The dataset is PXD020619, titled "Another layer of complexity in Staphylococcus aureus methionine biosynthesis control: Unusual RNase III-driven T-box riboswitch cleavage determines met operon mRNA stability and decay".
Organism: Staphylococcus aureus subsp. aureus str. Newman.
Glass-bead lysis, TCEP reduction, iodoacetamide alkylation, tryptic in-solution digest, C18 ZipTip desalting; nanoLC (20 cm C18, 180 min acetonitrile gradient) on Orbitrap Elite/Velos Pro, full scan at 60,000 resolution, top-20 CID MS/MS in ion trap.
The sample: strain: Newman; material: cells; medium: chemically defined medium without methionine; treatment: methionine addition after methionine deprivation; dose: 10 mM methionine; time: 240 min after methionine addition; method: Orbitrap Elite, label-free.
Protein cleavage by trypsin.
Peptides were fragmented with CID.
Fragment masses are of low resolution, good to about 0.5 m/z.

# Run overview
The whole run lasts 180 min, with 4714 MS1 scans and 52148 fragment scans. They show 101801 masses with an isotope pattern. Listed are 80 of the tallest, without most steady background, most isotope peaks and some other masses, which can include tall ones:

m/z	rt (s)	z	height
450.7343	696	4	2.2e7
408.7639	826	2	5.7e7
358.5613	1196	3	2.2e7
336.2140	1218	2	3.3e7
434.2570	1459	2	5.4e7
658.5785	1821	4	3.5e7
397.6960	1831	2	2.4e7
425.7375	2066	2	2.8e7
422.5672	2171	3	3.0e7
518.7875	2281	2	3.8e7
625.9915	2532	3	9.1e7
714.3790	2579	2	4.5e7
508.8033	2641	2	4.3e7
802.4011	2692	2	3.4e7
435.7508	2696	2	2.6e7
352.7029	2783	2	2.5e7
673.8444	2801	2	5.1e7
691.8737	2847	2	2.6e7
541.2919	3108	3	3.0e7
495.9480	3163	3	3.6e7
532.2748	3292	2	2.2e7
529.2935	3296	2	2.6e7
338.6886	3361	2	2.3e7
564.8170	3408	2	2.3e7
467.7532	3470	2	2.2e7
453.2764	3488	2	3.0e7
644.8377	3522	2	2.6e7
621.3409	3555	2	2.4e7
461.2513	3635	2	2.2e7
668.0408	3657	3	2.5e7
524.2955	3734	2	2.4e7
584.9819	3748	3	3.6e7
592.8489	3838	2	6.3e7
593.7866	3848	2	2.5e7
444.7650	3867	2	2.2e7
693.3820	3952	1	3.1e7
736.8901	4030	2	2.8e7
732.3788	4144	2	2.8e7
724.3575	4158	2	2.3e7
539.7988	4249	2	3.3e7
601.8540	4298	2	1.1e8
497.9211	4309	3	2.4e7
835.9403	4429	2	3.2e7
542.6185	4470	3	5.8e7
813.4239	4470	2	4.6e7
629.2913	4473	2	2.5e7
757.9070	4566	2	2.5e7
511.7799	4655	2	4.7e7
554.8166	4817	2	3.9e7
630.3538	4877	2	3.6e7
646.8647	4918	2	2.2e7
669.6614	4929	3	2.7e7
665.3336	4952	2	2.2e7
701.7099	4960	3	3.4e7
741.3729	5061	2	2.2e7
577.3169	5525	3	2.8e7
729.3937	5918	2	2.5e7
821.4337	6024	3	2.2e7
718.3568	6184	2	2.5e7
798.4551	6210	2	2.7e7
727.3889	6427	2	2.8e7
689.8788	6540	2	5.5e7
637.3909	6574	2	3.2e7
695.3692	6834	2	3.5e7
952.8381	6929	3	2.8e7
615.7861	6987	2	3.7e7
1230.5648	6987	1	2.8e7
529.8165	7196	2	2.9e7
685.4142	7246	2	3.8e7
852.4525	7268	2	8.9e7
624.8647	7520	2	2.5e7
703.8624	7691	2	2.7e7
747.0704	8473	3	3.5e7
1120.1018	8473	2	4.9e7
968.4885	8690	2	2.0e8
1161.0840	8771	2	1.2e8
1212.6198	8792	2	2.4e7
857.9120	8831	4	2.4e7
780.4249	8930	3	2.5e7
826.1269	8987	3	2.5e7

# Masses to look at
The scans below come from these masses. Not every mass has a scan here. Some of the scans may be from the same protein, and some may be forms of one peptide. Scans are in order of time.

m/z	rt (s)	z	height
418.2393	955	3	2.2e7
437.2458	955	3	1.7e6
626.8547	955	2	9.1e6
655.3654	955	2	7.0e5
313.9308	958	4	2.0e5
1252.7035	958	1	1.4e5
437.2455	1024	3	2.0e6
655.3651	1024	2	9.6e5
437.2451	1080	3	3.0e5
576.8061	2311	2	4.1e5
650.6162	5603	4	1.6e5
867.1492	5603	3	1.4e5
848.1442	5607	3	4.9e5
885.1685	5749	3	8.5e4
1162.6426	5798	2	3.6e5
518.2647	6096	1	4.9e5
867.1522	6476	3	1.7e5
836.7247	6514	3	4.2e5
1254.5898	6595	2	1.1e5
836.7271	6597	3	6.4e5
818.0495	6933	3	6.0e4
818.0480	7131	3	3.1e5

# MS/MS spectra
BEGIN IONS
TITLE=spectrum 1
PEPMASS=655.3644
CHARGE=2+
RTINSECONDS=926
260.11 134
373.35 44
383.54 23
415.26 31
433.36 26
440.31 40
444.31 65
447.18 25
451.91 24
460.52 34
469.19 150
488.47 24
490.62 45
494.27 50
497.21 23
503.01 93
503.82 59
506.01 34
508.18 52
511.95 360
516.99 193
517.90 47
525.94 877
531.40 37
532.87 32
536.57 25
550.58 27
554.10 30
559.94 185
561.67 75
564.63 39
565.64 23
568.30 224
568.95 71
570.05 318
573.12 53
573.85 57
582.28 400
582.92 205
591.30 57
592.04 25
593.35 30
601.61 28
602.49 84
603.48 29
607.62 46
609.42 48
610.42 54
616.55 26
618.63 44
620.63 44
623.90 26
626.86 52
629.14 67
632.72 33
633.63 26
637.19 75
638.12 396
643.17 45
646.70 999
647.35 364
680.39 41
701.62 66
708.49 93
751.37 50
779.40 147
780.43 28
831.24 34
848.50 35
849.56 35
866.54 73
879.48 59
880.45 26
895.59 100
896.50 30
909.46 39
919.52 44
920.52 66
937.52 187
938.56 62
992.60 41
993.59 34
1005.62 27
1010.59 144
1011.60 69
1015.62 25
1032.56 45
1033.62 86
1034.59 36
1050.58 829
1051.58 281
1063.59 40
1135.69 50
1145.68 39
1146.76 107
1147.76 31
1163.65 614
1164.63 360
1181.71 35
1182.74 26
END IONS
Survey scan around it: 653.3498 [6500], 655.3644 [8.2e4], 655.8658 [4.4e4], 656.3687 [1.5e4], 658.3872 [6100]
Annotation: 260.11 (y2); 373.35 (y3); 444.31 (y4); 531.40 (y5); 602.49 (y6); 895.59 (y8); 1010.59 (y9); 570.05 (y10++); 415.26 (b4); 609.42 (b5); 708.49 (b6); 779.40 (b7); 866.54 (b8); 937.52 (b9); 469.19 (b9++); 1050.58 (b10); 525.94 (b10++); 1163.65 (b11); 582.28 (b11++); 992.60 (y9-H2O); 591.30 (b5-H2O); 848.50 (b8-H2O); 919.52 (b9-H2O); 920.52 (b9-NH3); 1032.56 (b10-H2O); 1033.62 (b10-NH3); 516.99 (b10-H2O++); 1145.68 (b11-H2O); 1146.76 (b11-NH3); 680.39 (a6); 1135.69 (a11); 646.70 (precursor-H2O++); 647.35 (precursor-NH3++); 603.48 (y6 13C); 780.43 (b7 13C); 896.50 (y8 13C); 938.56 (b9 13C); 1011.60 (y9 13C); 1034.59 (b10-NH3 13C); 1051.58 (b10 13C); 1147.76 (b11-NH3 13C); 1164.63 (b11 13C)
Possible identities:
* GNKDH[+57.0215]VASALIK (prob. 90%)

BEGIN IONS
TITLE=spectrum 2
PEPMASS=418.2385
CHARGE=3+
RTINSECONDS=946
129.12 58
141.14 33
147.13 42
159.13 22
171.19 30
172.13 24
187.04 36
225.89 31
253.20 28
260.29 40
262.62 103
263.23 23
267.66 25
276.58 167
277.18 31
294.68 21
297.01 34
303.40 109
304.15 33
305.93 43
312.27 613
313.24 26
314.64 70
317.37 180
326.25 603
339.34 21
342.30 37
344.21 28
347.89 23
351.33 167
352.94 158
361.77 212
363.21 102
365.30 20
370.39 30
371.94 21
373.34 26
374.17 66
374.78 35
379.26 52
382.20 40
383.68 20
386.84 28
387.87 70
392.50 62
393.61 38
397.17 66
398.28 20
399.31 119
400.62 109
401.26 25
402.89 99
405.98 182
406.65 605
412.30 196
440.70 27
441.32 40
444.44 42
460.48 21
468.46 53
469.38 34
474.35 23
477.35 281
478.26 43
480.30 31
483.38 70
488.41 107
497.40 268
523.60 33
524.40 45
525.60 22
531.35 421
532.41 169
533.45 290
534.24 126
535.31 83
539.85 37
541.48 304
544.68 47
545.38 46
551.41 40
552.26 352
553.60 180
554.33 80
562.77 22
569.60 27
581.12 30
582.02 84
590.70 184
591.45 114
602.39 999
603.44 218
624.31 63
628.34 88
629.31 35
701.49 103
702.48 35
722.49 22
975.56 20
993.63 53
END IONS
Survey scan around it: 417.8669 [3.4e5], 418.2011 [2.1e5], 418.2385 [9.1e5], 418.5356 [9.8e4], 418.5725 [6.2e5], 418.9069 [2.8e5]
Against scan 1, the neutral mass is about 57.02 Da lighter. Recurring here: scan 1's y2, y3, y4, y5 and y6. Shifted by that mass, divided by the ion's charge: that scan's b5 to 552.26, b7 to 722.49, b10 to 993.63, b10++ to 497.40, y10++ to 541.48.
Annotation: 147.13 (y1); 260.29 (y2); 373.34 (y3); 444.44 (y4); 531.35 (y5); 602.39 (y6); 701.49 (y7); 351.33 (y7++); 477.35 (y9++); 541.48 (y10++); 399.31 (y11+++); 552.26 (b5); 276.58 (b5++); 326.25 (b6++); 722.49 (b7); 361.77 (b7++); 993.63 (b10); 497.40 (b10++); 317.37 (b6-H2O++); 352.94 (b7-H2O++); 975.56 (b10-H2O); 488.41 (b10-H2O++); 412.30 (precursor-H2O+++); 532.41 (y5 13C); 603.44 (y6 13C); 702.48 (y7 13C)
Possible identities:
* GNKDHVASALIK (prob. 99%)

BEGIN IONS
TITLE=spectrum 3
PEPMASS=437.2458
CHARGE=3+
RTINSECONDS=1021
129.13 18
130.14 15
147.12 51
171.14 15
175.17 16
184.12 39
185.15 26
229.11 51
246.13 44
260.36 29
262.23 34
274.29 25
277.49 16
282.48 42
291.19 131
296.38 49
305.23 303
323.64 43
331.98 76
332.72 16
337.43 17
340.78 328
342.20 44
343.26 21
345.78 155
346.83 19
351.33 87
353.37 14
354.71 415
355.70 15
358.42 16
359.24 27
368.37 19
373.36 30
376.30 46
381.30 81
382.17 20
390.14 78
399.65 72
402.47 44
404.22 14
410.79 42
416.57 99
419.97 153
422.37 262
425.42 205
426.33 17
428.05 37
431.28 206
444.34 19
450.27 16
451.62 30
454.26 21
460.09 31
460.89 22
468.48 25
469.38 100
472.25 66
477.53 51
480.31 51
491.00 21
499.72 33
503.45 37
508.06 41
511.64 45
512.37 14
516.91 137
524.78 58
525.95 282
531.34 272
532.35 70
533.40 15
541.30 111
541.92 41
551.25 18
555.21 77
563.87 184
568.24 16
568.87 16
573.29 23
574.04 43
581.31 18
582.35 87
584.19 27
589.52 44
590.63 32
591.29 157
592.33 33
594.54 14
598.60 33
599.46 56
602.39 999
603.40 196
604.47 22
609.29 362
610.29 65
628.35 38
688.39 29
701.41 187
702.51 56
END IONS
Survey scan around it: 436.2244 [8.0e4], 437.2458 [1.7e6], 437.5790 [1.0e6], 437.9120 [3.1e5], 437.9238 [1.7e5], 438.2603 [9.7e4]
The same neutral mass as scan 1, at another charge, but 2 min later. A modification may sit on another residue here, which would move the fragments between the two sites. Recurring here: that scan's b5, b9++, b10++, b11++, y3, y5 and y6.
Annotation: 147.12 (y1); 373.36 (y3); 531.34 (y5); 602.39 (y6); 701.41 (y7); 351.33 (y7++); 419.97 (y8++); 541.30 (y10++); 229.11 (b2); 472.25 (b4); 609.29 (b5); 305.23 (b5++); 354.71 (b6++); 469.38 (b9++); 525.95 (b10++); 582.35 (b11++); 591.29 (b5-H2O); 345.78 (b6-H2O++); 381.30 (b7-H2O++); 516.91 (b10-H2O++); 431.28 (precursor-H2O+++); 532.35 (y5 13C); 603.40 (y6 13C); 610.29 (b5 13C); 702.51 (y7 13C)
Possible identities:
* [+57.0215]-GNKDHVASALIK (prob. 90%)

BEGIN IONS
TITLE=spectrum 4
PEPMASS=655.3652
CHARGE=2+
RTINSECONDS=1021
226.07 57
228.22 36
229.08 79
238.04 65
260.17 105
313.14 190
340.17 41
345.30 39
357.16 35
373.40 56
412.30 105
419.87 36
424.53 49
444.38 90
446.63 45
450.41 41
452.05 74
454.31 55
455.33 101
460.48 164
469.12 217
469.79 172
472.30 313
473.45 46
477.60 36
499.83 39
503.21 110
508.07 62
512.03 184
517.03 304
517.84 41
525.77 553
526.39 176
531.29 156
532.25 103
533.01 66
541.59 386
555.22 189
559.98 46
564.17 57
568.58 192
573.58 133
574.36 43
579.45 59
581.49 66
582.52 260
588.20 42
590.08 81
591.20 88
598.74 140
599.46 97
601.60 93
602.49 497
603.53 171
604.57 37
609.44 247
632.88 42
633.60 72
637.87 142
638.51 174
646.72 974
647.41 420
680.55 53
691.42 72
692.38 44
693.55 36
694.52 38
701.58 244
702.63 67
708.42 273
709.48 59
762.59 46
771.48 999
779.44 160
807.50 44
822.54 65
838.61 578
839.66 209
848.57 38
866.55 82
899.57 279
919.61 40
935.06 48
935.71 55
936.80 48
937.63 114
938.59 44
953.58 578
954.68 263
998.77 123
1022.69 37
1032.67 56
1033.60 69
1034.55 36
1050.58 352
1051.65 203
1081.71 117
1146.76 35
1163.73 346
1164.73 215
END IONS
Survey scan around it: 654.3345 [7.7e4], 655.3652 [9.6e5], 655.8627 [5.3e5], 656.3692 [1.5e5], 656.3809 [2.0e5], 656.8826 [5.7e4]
Same neutral mass as scan 3, in a different charge state and at about the same time. Recurring here: that scan's b10++, b11++, y3, y5, y6, y7, y8++ and y10++.
Annotation: 260.17 (y2); 373.40 (y3); 444.38 (y4); 531.29 (y5); 602.49 (y6); 701.58 (y7); 838.61 (y8); 419.87 (y8++); 953.58 (y9); 1081.71 (y10); 541.59 (y10++); 229.08 (b2); 472.30 (b4); 609.44 (b5); 708.42 (b6); 779.44 (b7); 866.55 (b8); 937.63 (b9); 1050.58 (b10); 525.77 (b10++); 1163.73 (b11); 582.52 (b11++); 935.71 (y9-H2O); 340.17 (b3-NH3); 454.31 (b4-H2O); 455.33 (b4-NH3); 691.42 (b6-NH3); 848.57 (b8-H2O); 919.61 (b9-H2O); 1032.67 (b10-H2O); 1033.60 (b10-NH3); 1146.76 (b11-NH3); 646.72 (precursor-H2O++); 473.45 (b4 13C); 603.53 (y6 13C); 702.63 (y7 13C); 709.48 (b6 13C); 839.66 (y8 13C); 938.59 (b9 13C); 954.68 (y9 13C); 1034.55 (b10-NH3 13C); 1051.65 (b10 13C); 1164.73 (b11 13C)
Possible identities:
* [+57.0215]-GNKDHVASALIK (prob. 85%)
* something else (prob. 15%)

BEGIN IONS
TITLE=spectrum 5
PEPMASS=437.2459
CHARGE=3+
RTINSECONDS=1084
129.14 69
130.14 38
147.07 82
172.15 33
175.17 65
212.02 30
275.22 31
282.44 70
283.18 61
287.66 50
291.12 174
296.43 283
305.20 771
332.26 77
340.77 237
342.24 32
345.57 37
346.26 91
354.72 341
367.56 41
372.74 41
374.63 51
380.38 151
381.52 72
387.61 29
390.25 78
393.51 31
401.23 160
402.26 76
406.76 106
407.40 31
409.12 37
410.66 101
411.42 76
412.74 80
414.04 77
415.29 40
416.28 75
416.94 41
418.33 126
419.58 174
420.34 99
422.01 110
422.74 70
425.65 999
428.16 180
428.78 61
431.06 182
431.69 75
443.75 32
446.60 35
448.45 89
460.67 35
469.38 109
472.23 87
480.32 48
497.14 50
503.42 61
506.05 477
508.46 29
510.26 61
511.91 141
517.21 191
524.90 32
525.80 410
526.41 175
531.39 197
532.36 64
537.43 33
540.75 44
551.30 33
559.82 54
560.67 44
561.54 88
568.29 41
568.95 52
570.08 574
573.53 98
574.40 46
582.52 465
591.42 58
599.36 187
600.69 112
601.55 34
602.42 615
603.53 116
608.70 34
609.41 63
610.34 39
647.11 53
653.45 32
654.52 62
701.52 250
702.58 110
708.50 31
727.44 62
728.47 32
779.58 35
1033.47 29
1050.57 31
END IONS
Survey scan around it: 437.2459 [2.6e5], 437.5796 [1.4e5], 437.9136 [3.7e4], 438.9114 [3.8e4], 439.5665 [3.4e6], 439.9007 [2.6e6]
Annotation: 147.07 (y1); 531.39 (y5); 602.42 (y6); 701.52 (y7); 448.45 (y8++); 506.05 (y9++); 570.08 (y10++); 380.38 (y10+++); 418.33 (y11+++); 172.15 (b2); 609.41 (b5); 305.20 (b5++); 708.50 (b6); 354.72 (b6++); 469.38 (b9++); 1050.57 (b10); 525.80 (b10++); 582.52 (b11++); 573.53 (b11-H2O++); 532.36 (y5 13C); 603.53 (y6 13C); 702.58 (y7 13C)
Possible identities:
* GNKDH[+57.0215]VASALIK (prob. 40%)
* GNKD[+57.0215]HVASALIK (prob. 25%)
* GNK[+57.0215]DHVASALIK (prob. 5%)
* something else (prob. 30%)
Localization is not certain.

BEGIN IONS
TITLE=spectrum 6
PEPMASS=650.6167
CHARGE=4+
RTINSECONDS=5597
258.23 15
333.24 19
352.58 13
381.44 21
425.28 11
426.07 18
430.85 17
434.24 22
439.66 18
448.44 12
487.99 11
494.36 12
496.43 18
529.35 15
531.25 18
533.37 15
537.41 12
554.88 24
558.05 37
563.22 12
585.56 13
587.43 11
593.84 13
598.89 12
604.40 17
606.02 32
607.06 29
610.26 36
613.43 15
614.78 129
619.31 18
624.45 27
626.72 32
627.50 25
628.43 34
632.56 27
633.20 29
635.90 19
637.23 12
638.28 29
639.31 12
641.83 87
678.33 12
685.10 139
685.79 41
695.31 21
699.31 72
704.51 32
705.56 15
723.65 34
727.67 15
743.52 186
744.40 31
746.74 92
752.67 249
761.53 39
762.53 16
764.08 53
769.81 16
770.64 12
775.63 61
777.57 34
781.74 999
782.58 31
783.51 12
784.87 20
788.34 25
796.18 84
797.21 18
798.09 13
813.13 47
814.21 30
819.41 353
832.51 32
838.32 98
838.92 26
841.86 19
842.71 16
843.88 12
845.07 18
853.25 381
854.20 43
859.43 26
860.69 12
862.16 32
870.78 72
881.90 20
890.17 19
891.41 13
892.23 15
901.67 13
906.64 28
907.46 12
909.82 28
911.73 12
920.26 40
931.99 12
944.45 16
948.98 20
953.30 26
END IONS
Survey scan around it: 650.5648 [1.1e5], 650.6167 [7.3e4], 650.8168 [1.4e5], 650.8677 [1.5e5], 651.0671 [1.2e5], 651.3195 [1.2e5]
Annotation: 704.51 (y6); 761.53 (y7); 746.74 (y14++); 796.18 (y15++); 853.25 (y16++); 953.30 (y18++); 695.31 (b5); 743.52 (y7-H2O); 705.56 (y6 13C); 762.53 (y7 13C)
Possible identities:
* [+57.0215]-FKYAQSLNVNAHPVIVGPITFVK (prob. 55%)
* FK[+57.0215]YAQSLNVNAHPVIVGPITFVK (prob. 15%)
* something else (prob. 30%)
Localization is not certain.

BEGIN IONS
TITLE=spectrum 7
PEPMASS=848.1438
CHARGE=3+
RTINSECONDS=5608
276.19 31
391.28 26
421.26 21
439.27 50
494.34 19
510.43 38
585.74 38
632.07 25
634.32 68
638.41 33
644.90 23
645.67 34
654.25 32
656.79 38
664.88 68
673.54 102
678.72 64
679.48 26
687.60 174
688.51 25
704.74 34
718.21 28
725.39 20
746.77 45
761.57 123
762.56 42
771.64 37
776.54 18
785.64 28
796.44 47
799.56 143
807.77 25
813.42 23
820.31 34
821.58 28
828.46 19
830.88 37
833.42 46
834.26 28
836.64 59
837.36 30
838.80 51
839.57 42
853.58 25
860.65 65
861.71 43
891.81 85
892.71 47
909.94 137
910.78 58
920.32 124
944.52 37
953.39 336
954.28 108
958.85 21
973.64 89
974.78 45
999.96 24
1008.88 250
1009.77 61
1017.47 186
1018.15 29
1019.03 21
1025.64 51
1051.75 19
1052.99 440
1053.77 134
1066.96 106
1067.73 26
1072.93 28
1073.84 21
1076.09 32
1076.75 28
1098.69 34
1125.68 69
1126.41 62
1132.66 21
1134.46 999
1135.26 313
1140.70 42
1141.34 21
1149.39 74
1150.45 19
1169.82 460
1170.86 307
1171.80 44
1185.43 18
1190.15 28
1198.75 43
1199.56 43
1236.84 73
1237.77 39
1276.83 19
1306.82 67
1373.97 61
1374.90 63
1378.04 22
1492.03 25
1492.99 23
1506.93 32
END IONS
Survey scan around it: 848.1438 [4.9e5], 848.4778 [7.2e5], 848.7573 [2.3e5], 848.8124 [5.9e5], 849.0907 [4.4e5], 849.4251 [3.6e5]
Annotation: 494.34 (y4); 761.57 (y7); 860.65 (y8); 973.64 (y9); 1169.82 (y11); 1306.82 (y12); 1378.04 (y13); 1492.03 (y14); 909.94 (y17++); 953.39 (y18++); 1017.47 (y19++); 1052.99 (y20++); 1134.46 (y21++); 276.19 (b2); 439.27 (b3); 510.43 (b4); 638.41 (b5); 725.39 (b6); 1236.84 (b11); 687.60 (b12++); 785.64 (b14++); 891.81 (b16++); 920.32 (b17++); 1149.39 (b21++); 1008.88 (y19-NH3++); 421.26 (b3-H2O); 1066.96 (b20-H2O++); 799.56 (b22+++ or y22+++); 762.56 (y7 13C); 861.71 (y8 13C); 974.78 (y9 13C); 1170.86 (y11 13C); 1237.77 (b11 13C); 1492.99 (y14 13C)
Possible identities:
* FKYAQSLNVNAHPVIVGPITFVK (prob. 99%)

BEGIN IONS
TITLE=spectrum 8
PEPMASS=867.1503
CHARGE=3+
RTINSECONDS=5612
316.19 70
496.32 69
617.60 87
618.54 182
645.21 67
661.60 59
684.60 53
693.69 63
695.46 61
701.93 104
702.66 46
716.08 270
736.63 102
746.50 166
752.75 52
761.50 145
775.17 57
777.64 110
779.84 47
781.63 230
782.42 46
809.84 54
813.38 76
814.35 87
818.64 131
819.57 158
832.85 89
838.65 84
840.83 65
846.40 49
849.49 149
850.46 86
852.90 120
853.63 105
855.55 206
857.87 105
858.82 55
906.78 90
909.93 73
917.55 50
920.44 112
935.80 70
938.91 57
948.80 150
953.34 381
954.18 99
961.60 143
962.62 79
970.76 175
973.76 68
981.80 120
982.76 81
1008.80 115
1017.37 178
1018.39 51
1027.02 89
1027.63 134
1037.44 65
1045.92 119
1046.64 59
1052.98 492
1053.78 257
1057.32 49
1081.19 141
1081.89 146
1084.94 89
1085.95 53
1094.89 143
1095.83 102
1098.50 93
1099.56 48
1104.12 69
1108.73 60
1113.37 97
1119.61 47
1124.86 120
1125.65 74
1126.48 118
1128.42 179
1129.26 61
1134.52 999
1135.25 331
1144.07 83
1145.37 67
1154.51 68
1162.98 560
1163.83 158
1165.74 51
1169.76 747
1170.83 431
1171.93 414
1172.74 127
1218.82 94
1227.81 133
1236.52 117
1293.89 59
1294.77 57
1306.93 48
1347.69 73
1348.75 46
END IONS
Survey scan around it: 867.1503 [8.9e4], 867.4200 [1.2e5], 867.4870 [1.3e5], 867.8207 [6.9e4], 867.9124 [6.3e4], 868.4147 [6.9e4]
Compared with scan 7, this peptide measures about 57.02 Da heavier. Recurring here: that scan's y7, y9, y11, y12, y18++, y19++, y20++ and y21++. Moved by the same mass, divided by the ion's charge: that scan's b3 to 496.32, b5 to 695.46, b12++ to 716.08, b14++ to 814.35, b16++ to 920.44.
Annotation: 761.50 (y7); 973.76 (y9); 1169.76 (y11); 1306.93 (y12); 746.50 (y14++); 852.90 (y16++); 953.34 (y18++); 1017.37 (y19++); 1052.98 (y20++); 1134.52 (y21++); 496.32 (b3); 695.46 (b5); 1108.73 (b9); 716.08 (b12++); 814.35 (b14++); 920.44 (b16++); 948.80 (b17++); 1104.12 (b20++); 736.63 (b20+++); 818.64 (b22+++); 316.19 (b2-NH3); 1170.83 (y11 13C)
Possible identities:
* [+57.0215]-FKYAQSLNVNAHPVIVGPITFVK (prob. 60%)
* FK[+57.0215]YAQSLNVNAHPVIVGPITFVK (prob. 15%)
* something else (prob. 25%)
Localization is not certain.

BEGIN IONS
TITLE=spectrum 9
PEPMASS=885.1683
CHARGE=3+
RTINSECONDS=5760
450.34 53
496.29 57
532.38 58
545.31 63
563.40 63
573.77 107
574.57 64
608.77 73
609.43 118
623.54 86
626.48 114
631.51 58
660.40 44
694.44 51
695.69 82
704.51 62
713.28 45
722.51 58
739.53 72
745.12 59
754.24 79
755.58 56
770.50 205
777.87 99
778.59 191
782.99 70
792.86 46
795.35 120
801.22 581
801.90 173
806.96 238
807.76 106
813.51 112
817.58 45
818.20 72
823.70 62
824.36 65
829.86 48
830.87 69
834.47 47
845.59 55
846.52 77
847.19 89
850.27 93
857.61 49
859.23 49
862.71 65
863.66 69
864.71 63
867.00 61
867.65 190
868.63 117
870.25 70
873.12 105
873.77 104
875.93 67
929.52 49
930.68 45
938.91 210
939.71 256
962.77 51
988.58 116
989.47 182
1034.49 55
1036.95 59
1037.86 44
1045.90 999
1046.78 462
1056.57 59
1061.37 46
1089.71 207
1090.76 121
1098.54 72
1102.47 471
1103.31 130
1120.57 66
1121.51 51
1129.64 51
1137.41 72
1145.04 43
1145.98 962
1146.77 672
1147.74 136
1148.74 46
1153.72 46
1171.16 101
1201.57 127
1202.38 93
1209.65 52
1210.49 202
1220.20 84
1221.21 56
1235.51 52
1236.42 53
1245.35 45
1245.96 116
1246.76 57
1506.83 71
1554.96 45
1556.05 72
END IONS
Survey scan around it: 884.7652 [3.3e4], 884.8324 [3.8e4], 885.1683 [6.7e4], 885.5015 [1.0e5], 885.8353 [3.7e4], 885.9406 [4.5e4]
Annotation: 1556.05 (y14); 778.59 (y14++); 847.19 (y15++); 939.71 (y17++); 989.47 (y18++); 1045.90 (y19++); 1102.47 (y20++); 1145.98 (y21++); 1245.96 (y23++); 450.34 (b4); 563.40 (b5); 1098.54 (b10); 704.51 (b13++); 1506.83 (b14); 1129.64 (y10-H2O); 873.77 (y16-H2O++); 545.31 (b5-H2O); 1210.49 (y22++ or b22++)
Possible identities:
* YAQSLNVNAHPVIVGPITFVK[+58.0055]LSK (prob. 35%)
* something else (prob. 65%)

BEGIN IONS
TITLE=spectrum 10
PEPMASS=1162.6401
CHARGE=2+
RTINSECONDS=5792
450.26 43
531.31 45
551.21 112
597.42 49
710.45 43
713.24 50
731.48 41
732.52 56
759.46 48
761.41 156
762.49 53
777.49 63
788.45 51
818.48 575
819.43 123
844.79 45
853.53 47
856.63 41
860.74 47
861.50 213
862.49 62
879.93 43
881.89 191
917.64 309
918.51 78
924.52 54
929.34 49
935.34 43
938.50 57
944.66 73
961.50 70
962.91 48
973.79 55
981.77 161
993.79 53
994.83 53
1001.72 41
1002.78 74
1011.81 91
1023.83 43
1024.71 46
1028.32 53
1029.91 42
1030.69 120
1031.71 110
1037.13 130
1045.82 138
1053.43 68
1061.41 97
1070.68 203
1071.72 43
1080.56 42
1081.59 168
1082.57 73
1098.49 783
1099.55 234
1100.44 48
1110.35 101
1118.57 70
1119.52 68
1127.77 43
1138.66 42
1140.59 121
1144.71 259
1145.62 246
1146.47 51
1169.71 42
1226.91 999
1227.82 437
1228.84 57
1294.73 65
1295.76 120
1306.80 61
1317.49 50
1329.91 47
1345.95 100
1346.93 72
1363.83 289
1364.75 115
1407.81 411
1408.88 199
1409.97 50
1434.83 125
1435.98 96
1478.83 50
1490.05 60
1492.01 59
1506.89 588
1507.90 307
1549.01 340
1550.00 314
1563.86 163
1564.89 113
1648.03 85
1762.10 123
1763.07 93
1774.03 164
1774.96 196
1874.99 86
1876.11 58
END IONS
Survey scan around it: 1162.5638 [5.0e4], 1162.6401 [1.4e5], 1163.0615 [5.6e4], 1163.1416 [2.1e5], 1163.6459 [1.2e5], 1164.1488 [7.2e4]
Annotation: none
Possible identities: no reliable match

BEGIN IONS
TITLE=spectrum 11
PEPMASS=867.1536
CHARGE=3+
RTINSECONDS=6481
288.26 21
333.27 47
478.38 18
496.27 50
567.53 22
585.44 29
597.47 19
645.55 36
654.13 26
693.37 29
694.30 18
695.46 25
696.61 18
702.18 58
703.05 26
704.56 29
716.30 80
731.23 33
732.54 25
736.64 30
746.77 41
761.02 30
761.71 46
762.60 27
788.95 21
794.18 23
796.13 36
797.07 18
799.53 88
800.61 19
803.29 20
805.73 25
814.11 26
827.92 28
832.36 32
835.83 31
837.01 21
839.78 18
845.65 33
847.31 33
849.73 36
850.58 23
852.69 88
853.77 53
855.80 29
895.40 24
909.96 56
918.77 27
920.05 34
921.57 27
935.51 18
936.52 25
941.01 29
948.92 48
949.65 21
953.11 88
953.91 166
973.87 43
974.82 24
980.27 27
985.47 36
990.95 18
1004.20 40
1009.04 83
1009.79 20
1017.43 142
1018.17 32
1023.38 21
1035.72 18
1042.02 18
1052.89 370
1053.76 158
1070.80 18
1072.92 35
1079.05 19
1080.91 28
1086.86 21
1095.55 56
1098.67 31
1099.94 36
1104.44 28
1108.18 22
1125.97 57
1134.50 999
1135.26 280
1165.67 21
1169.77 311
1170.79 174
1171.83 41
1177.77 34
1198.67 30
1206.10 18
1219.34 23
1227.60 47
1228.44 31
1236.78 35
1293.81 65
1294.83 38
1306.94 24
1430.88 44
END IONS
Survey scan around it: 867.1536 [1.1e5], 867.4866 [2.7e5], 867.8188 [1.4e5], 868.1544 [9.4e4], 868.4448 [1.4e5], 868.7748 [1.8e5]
Relative to scan 7, this peptide measures about 57.03 Da heavier. Recurring here: that scan's y11, y12, y18++, y19++, y20++ and y21++. Shifted by that mass, divided by the ion's charge: that scan's b2 to 333.27, b3 to 496.27, b5 to 695.46, b11 to 1293.81, b12++ to 716.30.
Annotation: 704.56 (y6); 1169.77 (y11); 585.44 (y11++); 1306.94 (y12); 654.13 (y12++); 796.13 (y15++); 953.11 (y18++); 1017.43 (y19++); 1052.89 (y20++); 1134.50 (y21++); 799.53 (y22+++); 333.27 (b2); 496.27 (b3); 695.46 (b5); 895.40 (b7); 1293.81 (b11); 1430.88 (b12); 716.30 (b12++); 814.11 (b14++); 1177.77 (b21++); 1170.79 (y11 13C); 1294.83 (b11 13C)
Possible identities:
* [+57.0215]-FKYAQSLNVNAHPVIVGPITFVK (prob. 55%)
* FK[+57.0215]YAQSLNVNAHPVIVGPITFVK (prob. 30%)
* something else (prob. 15%)
Localization is not certain.

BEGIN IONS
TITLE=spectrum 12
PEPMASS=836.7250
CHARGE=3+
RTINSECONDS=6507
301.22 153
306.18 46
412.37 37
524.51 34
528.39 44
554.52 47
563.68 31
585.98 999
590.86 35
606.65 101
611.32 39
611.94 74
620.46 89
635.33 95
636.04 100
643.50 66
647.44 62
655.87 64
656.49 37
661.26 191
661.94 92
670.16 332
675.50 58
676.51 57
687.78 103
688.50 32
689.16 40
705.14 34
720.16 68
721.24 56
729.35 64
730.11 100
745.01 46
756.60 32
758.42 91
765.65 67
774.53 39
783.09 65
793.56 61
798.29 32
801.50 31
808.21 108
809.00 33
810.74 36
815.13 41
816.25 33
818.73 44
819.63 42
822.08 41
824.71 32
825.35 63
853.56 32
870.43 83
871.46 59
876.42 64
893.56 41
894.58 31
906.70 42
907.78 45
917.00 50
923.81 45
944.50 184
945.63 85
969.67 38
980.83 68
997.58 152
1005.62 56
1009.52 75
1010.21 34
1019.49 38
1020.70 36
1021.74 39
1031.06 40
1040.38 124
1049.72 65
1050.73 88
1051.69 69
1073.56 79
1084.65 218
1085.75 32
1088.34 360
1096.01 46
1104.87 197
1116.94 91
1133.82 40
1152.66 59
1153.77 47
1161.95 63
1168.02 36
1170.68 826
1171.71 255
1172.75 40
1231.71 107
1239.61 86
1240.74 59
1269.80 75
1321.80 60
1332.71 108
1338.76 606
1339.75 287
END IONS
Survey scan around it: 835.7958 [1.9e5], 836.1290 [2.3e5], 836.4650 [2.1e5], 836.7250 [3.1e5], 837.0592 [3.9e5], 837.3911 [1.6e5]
Annotation: none
Possible identities: unknown

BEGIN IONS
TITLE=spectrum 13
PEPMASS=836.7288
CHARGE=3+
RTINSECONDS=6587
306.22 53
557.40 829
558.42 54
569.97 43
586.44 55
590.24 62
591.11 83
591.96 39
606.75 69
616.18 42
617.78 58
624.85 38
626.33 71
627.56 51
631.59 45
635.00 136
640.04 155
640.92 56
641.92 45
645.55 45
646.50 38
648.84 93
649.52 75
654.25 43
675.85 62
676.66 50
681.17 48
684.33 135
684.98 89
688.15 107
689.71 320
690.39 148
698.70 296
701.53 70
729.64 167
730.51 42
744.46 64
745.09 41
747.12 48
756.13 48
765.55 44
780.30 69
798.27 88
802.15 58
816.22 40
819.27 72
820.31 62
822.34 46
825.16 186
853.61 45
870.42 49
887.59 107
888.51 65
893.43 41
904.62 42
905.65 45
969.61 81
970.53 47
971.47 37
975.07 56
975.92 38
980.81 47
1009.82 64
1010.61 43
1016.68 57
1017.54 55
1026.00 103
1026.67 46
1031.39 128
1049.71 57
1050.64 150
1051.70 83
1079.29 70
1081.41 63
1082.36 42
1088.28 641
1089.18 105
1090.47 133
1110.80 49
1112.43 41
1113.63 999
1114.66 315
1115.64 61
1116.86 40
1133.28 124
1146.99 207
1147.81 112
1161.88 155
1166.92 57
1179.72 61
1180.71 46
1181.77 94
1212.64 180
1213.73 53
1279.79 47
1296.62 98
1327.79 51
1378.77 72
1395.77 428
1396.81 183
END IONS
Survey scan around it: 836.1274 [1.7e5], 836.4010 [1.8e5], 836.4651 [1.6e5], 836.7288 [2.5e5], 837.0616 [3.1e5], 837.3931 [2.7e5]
Annotation: 586.44 (y5); 701.53 (y6); 887.59 (y7); 1016.68 (y8); 1113.63 (y9); 557.40 (y9++); 1212.64 (y10); 745.09 (y12++); 980.81 (y15++); 1031.39 (y16++); 688.15 (y16+++); 1088.28 (y17++); 1161.88 (y18++); 1296.62 (b9); 648.84 (b9++); 1395.77 (b10); 698.70 (b10++); 747.12 (b11++); 904.62 (b13++); 1133.28 (b17++); 1181.77 (b18++); 684.33 (y6-NH3); 640.04 (b9-H2O++); 689.71 (b10-H2O++); 306.22 (a2); 888.51 (y7 13C); 1114.66 (y9 13C); 1213.73 (y10 13C); 1396.81 (b10 13C)
Possible identities:
* WFNTNYH[+57.0215]YIVPEWDNVEPK (prob. 70%)
* something else (prob. 30%)

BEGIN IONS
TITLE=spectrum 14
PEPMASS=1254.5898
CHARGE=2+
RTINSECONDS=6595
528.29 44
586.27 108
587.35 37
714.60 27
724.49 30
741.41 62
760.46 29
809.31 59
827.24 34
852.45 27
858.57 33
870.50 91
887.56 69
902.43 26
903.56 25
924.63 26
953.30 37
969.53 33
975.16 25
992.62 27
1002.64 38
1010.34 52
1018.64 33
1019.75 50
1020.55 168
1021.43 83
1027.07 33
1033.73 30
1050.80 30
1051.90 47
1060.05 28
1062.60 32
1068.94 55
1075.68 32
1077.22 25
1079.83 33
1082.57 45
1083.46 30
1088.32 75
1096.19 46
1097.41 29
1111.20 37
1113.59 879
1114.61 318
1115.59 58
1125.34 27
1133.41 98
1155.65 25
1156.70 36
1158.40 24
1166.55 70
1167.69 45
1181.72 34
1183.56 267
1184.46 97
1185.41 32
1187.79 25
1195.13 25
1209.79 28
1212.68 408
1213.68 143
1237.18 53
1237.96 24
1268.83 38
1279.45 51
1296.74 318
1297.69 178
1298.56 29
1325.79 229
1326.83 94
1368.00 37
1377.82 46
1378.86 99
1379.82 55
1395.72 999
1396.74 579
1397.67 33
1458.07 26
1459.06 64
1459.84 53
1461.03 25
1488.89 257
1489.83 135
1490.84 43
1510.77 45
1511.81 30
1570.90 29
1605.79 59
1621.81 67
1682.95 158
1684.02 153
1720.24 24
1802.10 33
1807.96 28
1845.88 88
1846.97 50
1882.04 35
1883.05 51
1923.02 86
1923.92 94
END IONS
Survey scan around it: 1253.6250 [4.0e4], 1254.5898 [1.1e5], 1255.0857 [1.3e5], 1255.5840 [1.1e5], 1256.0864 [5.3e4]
Annotation: 586.27 (y5); 887.56 (y7); 1113.59 (y9); 1212.68 (y10); 1325.79 (y11); 1488.89 (y12); 1682.95 (y13); 1845.88 (y14); 1020.55 (b7); 1183.56 (b8); 1296.74 (b9); 1395.72 (b10); 1621.81 (b12); 1807.96 (b13); 1923.02 (b14); 1133.41 (b17++); 870.50 (y7-NH3); 1002.64 (b7-H2O); 1166.55 (b8-NH3); 1377.82 (b10-H2O); 1378.86 (b10-NH3); 992.62 (a7); 1155.65 (a8); 587.35 (y5 13C); 1021.43 (b7 13C); 1114.61 (y9 13C); 1167.69 (b8-NH3 13C); 1184.46 (b8 13C); 1213.68 (y10 13C); 1297.69 (b9 13C); 1326.83 (y11 13C); 1379.82 (b10-NH3 13C); 1396.74 (b10 13C); 1489.83 (y12 13C); 1684.02 (y13 13C); 1846.97 (y14 13C); 1923.92 (b14 13C)
Possible identities:
* WFNTNYH[+57.0215]YIVPEWDNVEPK (prob. 90%)

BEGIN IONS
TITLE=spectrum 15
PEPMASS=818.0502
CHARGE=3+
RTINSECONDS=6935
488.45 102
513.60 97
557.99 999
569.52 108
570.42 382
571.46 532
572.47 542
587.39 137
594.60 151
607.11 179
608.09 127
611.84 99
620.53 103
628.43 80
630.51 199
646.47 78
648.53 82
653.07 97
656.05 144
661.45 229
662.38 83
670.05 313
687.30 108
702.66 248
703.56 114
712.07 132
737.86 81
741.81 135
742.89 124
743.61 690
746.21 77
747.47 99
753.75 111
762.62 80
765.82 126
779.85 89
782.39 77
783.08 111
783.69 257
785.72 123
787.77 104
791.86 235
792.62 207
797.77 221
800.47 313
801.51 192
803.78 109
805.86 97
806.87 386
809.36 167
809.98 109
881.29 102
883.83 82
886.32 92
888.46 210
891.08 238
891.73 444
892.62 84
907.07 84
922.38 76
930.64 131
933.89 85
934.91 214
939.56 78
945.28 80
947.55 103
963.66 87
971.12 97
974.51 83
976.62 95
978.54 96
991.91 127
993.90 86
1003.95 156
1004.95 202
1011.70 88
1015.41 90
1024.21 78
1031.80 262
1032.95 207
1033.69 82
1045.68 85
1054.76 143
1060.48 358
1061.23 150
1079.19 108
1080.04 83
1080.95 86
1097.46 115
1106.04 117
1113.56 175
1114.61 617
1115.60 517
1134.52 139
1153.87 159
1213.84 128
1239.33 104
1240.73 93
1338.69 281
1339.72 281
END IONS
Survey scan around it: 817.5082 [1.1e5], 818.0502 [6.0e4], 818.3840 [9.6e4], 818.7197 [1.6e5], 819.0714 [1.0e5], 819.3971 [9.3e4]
Annotation: 587.39 (y5); 888.46 (y7); 1114.61 (y9); 557.99 (y9++); 1060.48 (y17++); 620.53 (b9++); 1338.69 (b10); 670.05 (b10++); 783.08 (b12++); 1153.87 (b18++); 646.47 (b5-NH3); 945.28 (b7-H2O); 1115.60 (y9 13C); 1339.72 (b10 13C)
Possible identities:
* WFNTNYHYIVPEWDN[+0.9840]VEPK (prob. 35%)
* something else (prob. 65%)

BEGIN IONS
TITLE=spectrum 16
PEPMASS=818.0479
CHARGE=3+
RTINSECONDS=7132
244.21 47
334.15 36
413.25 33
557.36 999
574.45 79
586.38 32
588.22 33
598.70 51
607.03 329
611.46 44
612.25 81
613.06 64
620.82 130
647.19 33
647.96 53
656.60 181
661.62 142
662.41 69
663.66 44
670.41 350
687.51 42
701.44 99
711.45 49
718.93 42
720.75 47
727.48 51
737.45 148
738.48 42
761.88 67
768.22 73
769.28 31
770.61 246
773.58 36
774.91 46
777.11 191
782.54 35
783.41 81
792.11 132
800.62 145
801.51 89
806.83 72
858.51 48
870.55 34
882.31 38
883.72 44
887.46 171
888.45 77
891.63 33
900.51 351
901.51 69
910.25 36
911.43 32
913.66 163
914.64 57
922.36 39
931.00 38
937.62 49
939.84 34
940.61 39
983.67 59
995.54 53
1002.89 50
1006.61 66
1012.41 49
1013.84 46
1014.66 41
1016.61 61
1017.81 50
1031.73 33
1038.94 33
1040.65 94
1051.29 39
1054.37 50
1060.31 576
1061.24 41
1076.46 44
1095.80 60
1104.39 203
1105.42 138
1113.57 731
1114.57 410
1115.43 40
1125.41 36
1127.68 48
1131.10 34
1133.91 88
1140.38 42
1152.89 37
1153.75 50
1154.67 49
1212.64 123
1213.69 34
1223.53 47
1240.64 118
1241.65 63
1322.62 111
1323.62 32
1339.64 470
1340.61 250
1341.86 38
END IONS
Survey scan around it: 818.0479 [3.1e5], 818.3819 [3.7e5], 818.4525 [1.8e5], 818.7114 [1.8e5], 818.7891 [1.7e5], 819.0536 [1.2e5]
Compared with scan 14, this peptide measures about 56.04 Da lighter. Recurring here: scan 14's y5, y7, y9 and y10. Shifted by that mass: scan 14's b9 to 1240.64, b10 to 1339.64.
Annotation: 244.21 (y2); 586.38 (y5); 701.44 (y6); 887.46 (y7); 1016.61 (y8); 1113.57 (y9); 557.36 (y9++); 1212.64 (y10); 607.03 (y10++); 1060.31 (y17++); 1133.91 (y18++); 334.15 (b2); 1240.64 (b9); 620.82 (b9++); 1339.64 (b10); 670.41 (b10++); 718.93 (b11++); 783.41 (b12++); 1040.65 (b16++); 1322.62 (b10-NH3); 661.62 (b10-H2O++); 612.25 (b9-H2O++ or b9-NH3++); 888.45 (y7 13C); 1114.57 (y9 13C); 1213.69 (y10 13C); 1241.65 (b9 13C); 1323.62 (b10-NH3 13C); 1340.61 (b10 13C)
Possible identities:
* WFNTN[+0.9840]YHYIVPEWDNVEPK (prob. 60%)
* WFN[+0.9840]TNYHYIVPEWDNVEPK (prob. 35%)
Localization is not certain.

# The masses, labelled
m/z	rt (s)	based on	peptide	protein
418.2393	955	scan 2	GNKDHVASALIK	metE
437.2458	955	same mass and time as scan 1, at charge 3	GNKDH[+57.0215]VASALIK	metE
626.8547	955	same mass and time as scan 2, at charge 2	GNKDHVASALIK	metE
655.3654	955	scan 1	GNKDH[+57.0215]VASALIK	metE
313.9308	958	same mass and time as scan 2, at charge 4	GNKDHVASALIK	metE
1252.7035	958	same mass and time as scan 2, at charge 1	GNKDHVASALIK	metE
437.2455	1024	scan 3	[+57.0215]-GNKDHVASALIK	metE
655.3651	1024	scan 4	[+57.0215]-GNKDHVASALIK	metE
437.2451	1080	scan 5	GNKDH[+57.0215]VASALIK (only a guess)	metE, if the peptide is right
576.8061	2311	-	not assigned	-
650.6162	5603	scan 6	[+57.0215]-FKYAQSLNVNAHPVIVGPITFVK (uncertain)	metE, if the peptide is right
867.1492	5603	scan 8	[+57.0215]-FKYAQSLNVNAHPVIVGPITFVK (uncertain)	metE, if the peptide is right
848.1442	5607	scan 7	FKYAQSLNVNAHPVIVGPITFVK	metE
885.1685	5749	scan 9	YAQSLNVNAHPVIVGPITFVK[+58.0055]LSK (only a guess)	metE, if the peptide is right
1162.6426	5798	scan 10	not assigned	-
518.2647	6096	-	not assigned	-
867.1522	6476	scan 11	[+57.0215]-FKYAQSLNVNAHPVIVGPITFVK (site uncertain)	metE
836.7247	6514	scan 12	not assigned	-
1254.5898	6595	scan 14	WFNTNYH[+57.0215]YIVPEWDNVEPK	metE
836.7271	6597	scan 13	WFNTNYH[+57.0215]YIVPEWDNVEPK (uncertain)	metE, if the peptide is right
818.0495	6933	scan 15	WFNTNYHYIVPEWDN[+0.9840]VEPK (only a guess)	metE, if the peptide is right
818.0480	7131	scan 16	WFNTN[+0.9840]YHYIVPEWDNVEPK (site uncertain)	metE

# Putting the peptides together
- Scans 1, 2, 3, 4, 7, 11, 14 and 16: 3 peptides of 5-methyltetrahydropteroyltriglutamate--homocysteine methyltransferase (metE, A6QE38). These scans cover residues 101-131 and 141-163 of its 742 residues. Scans 5, 6, 8, 9, 13 and 15 may belong here too.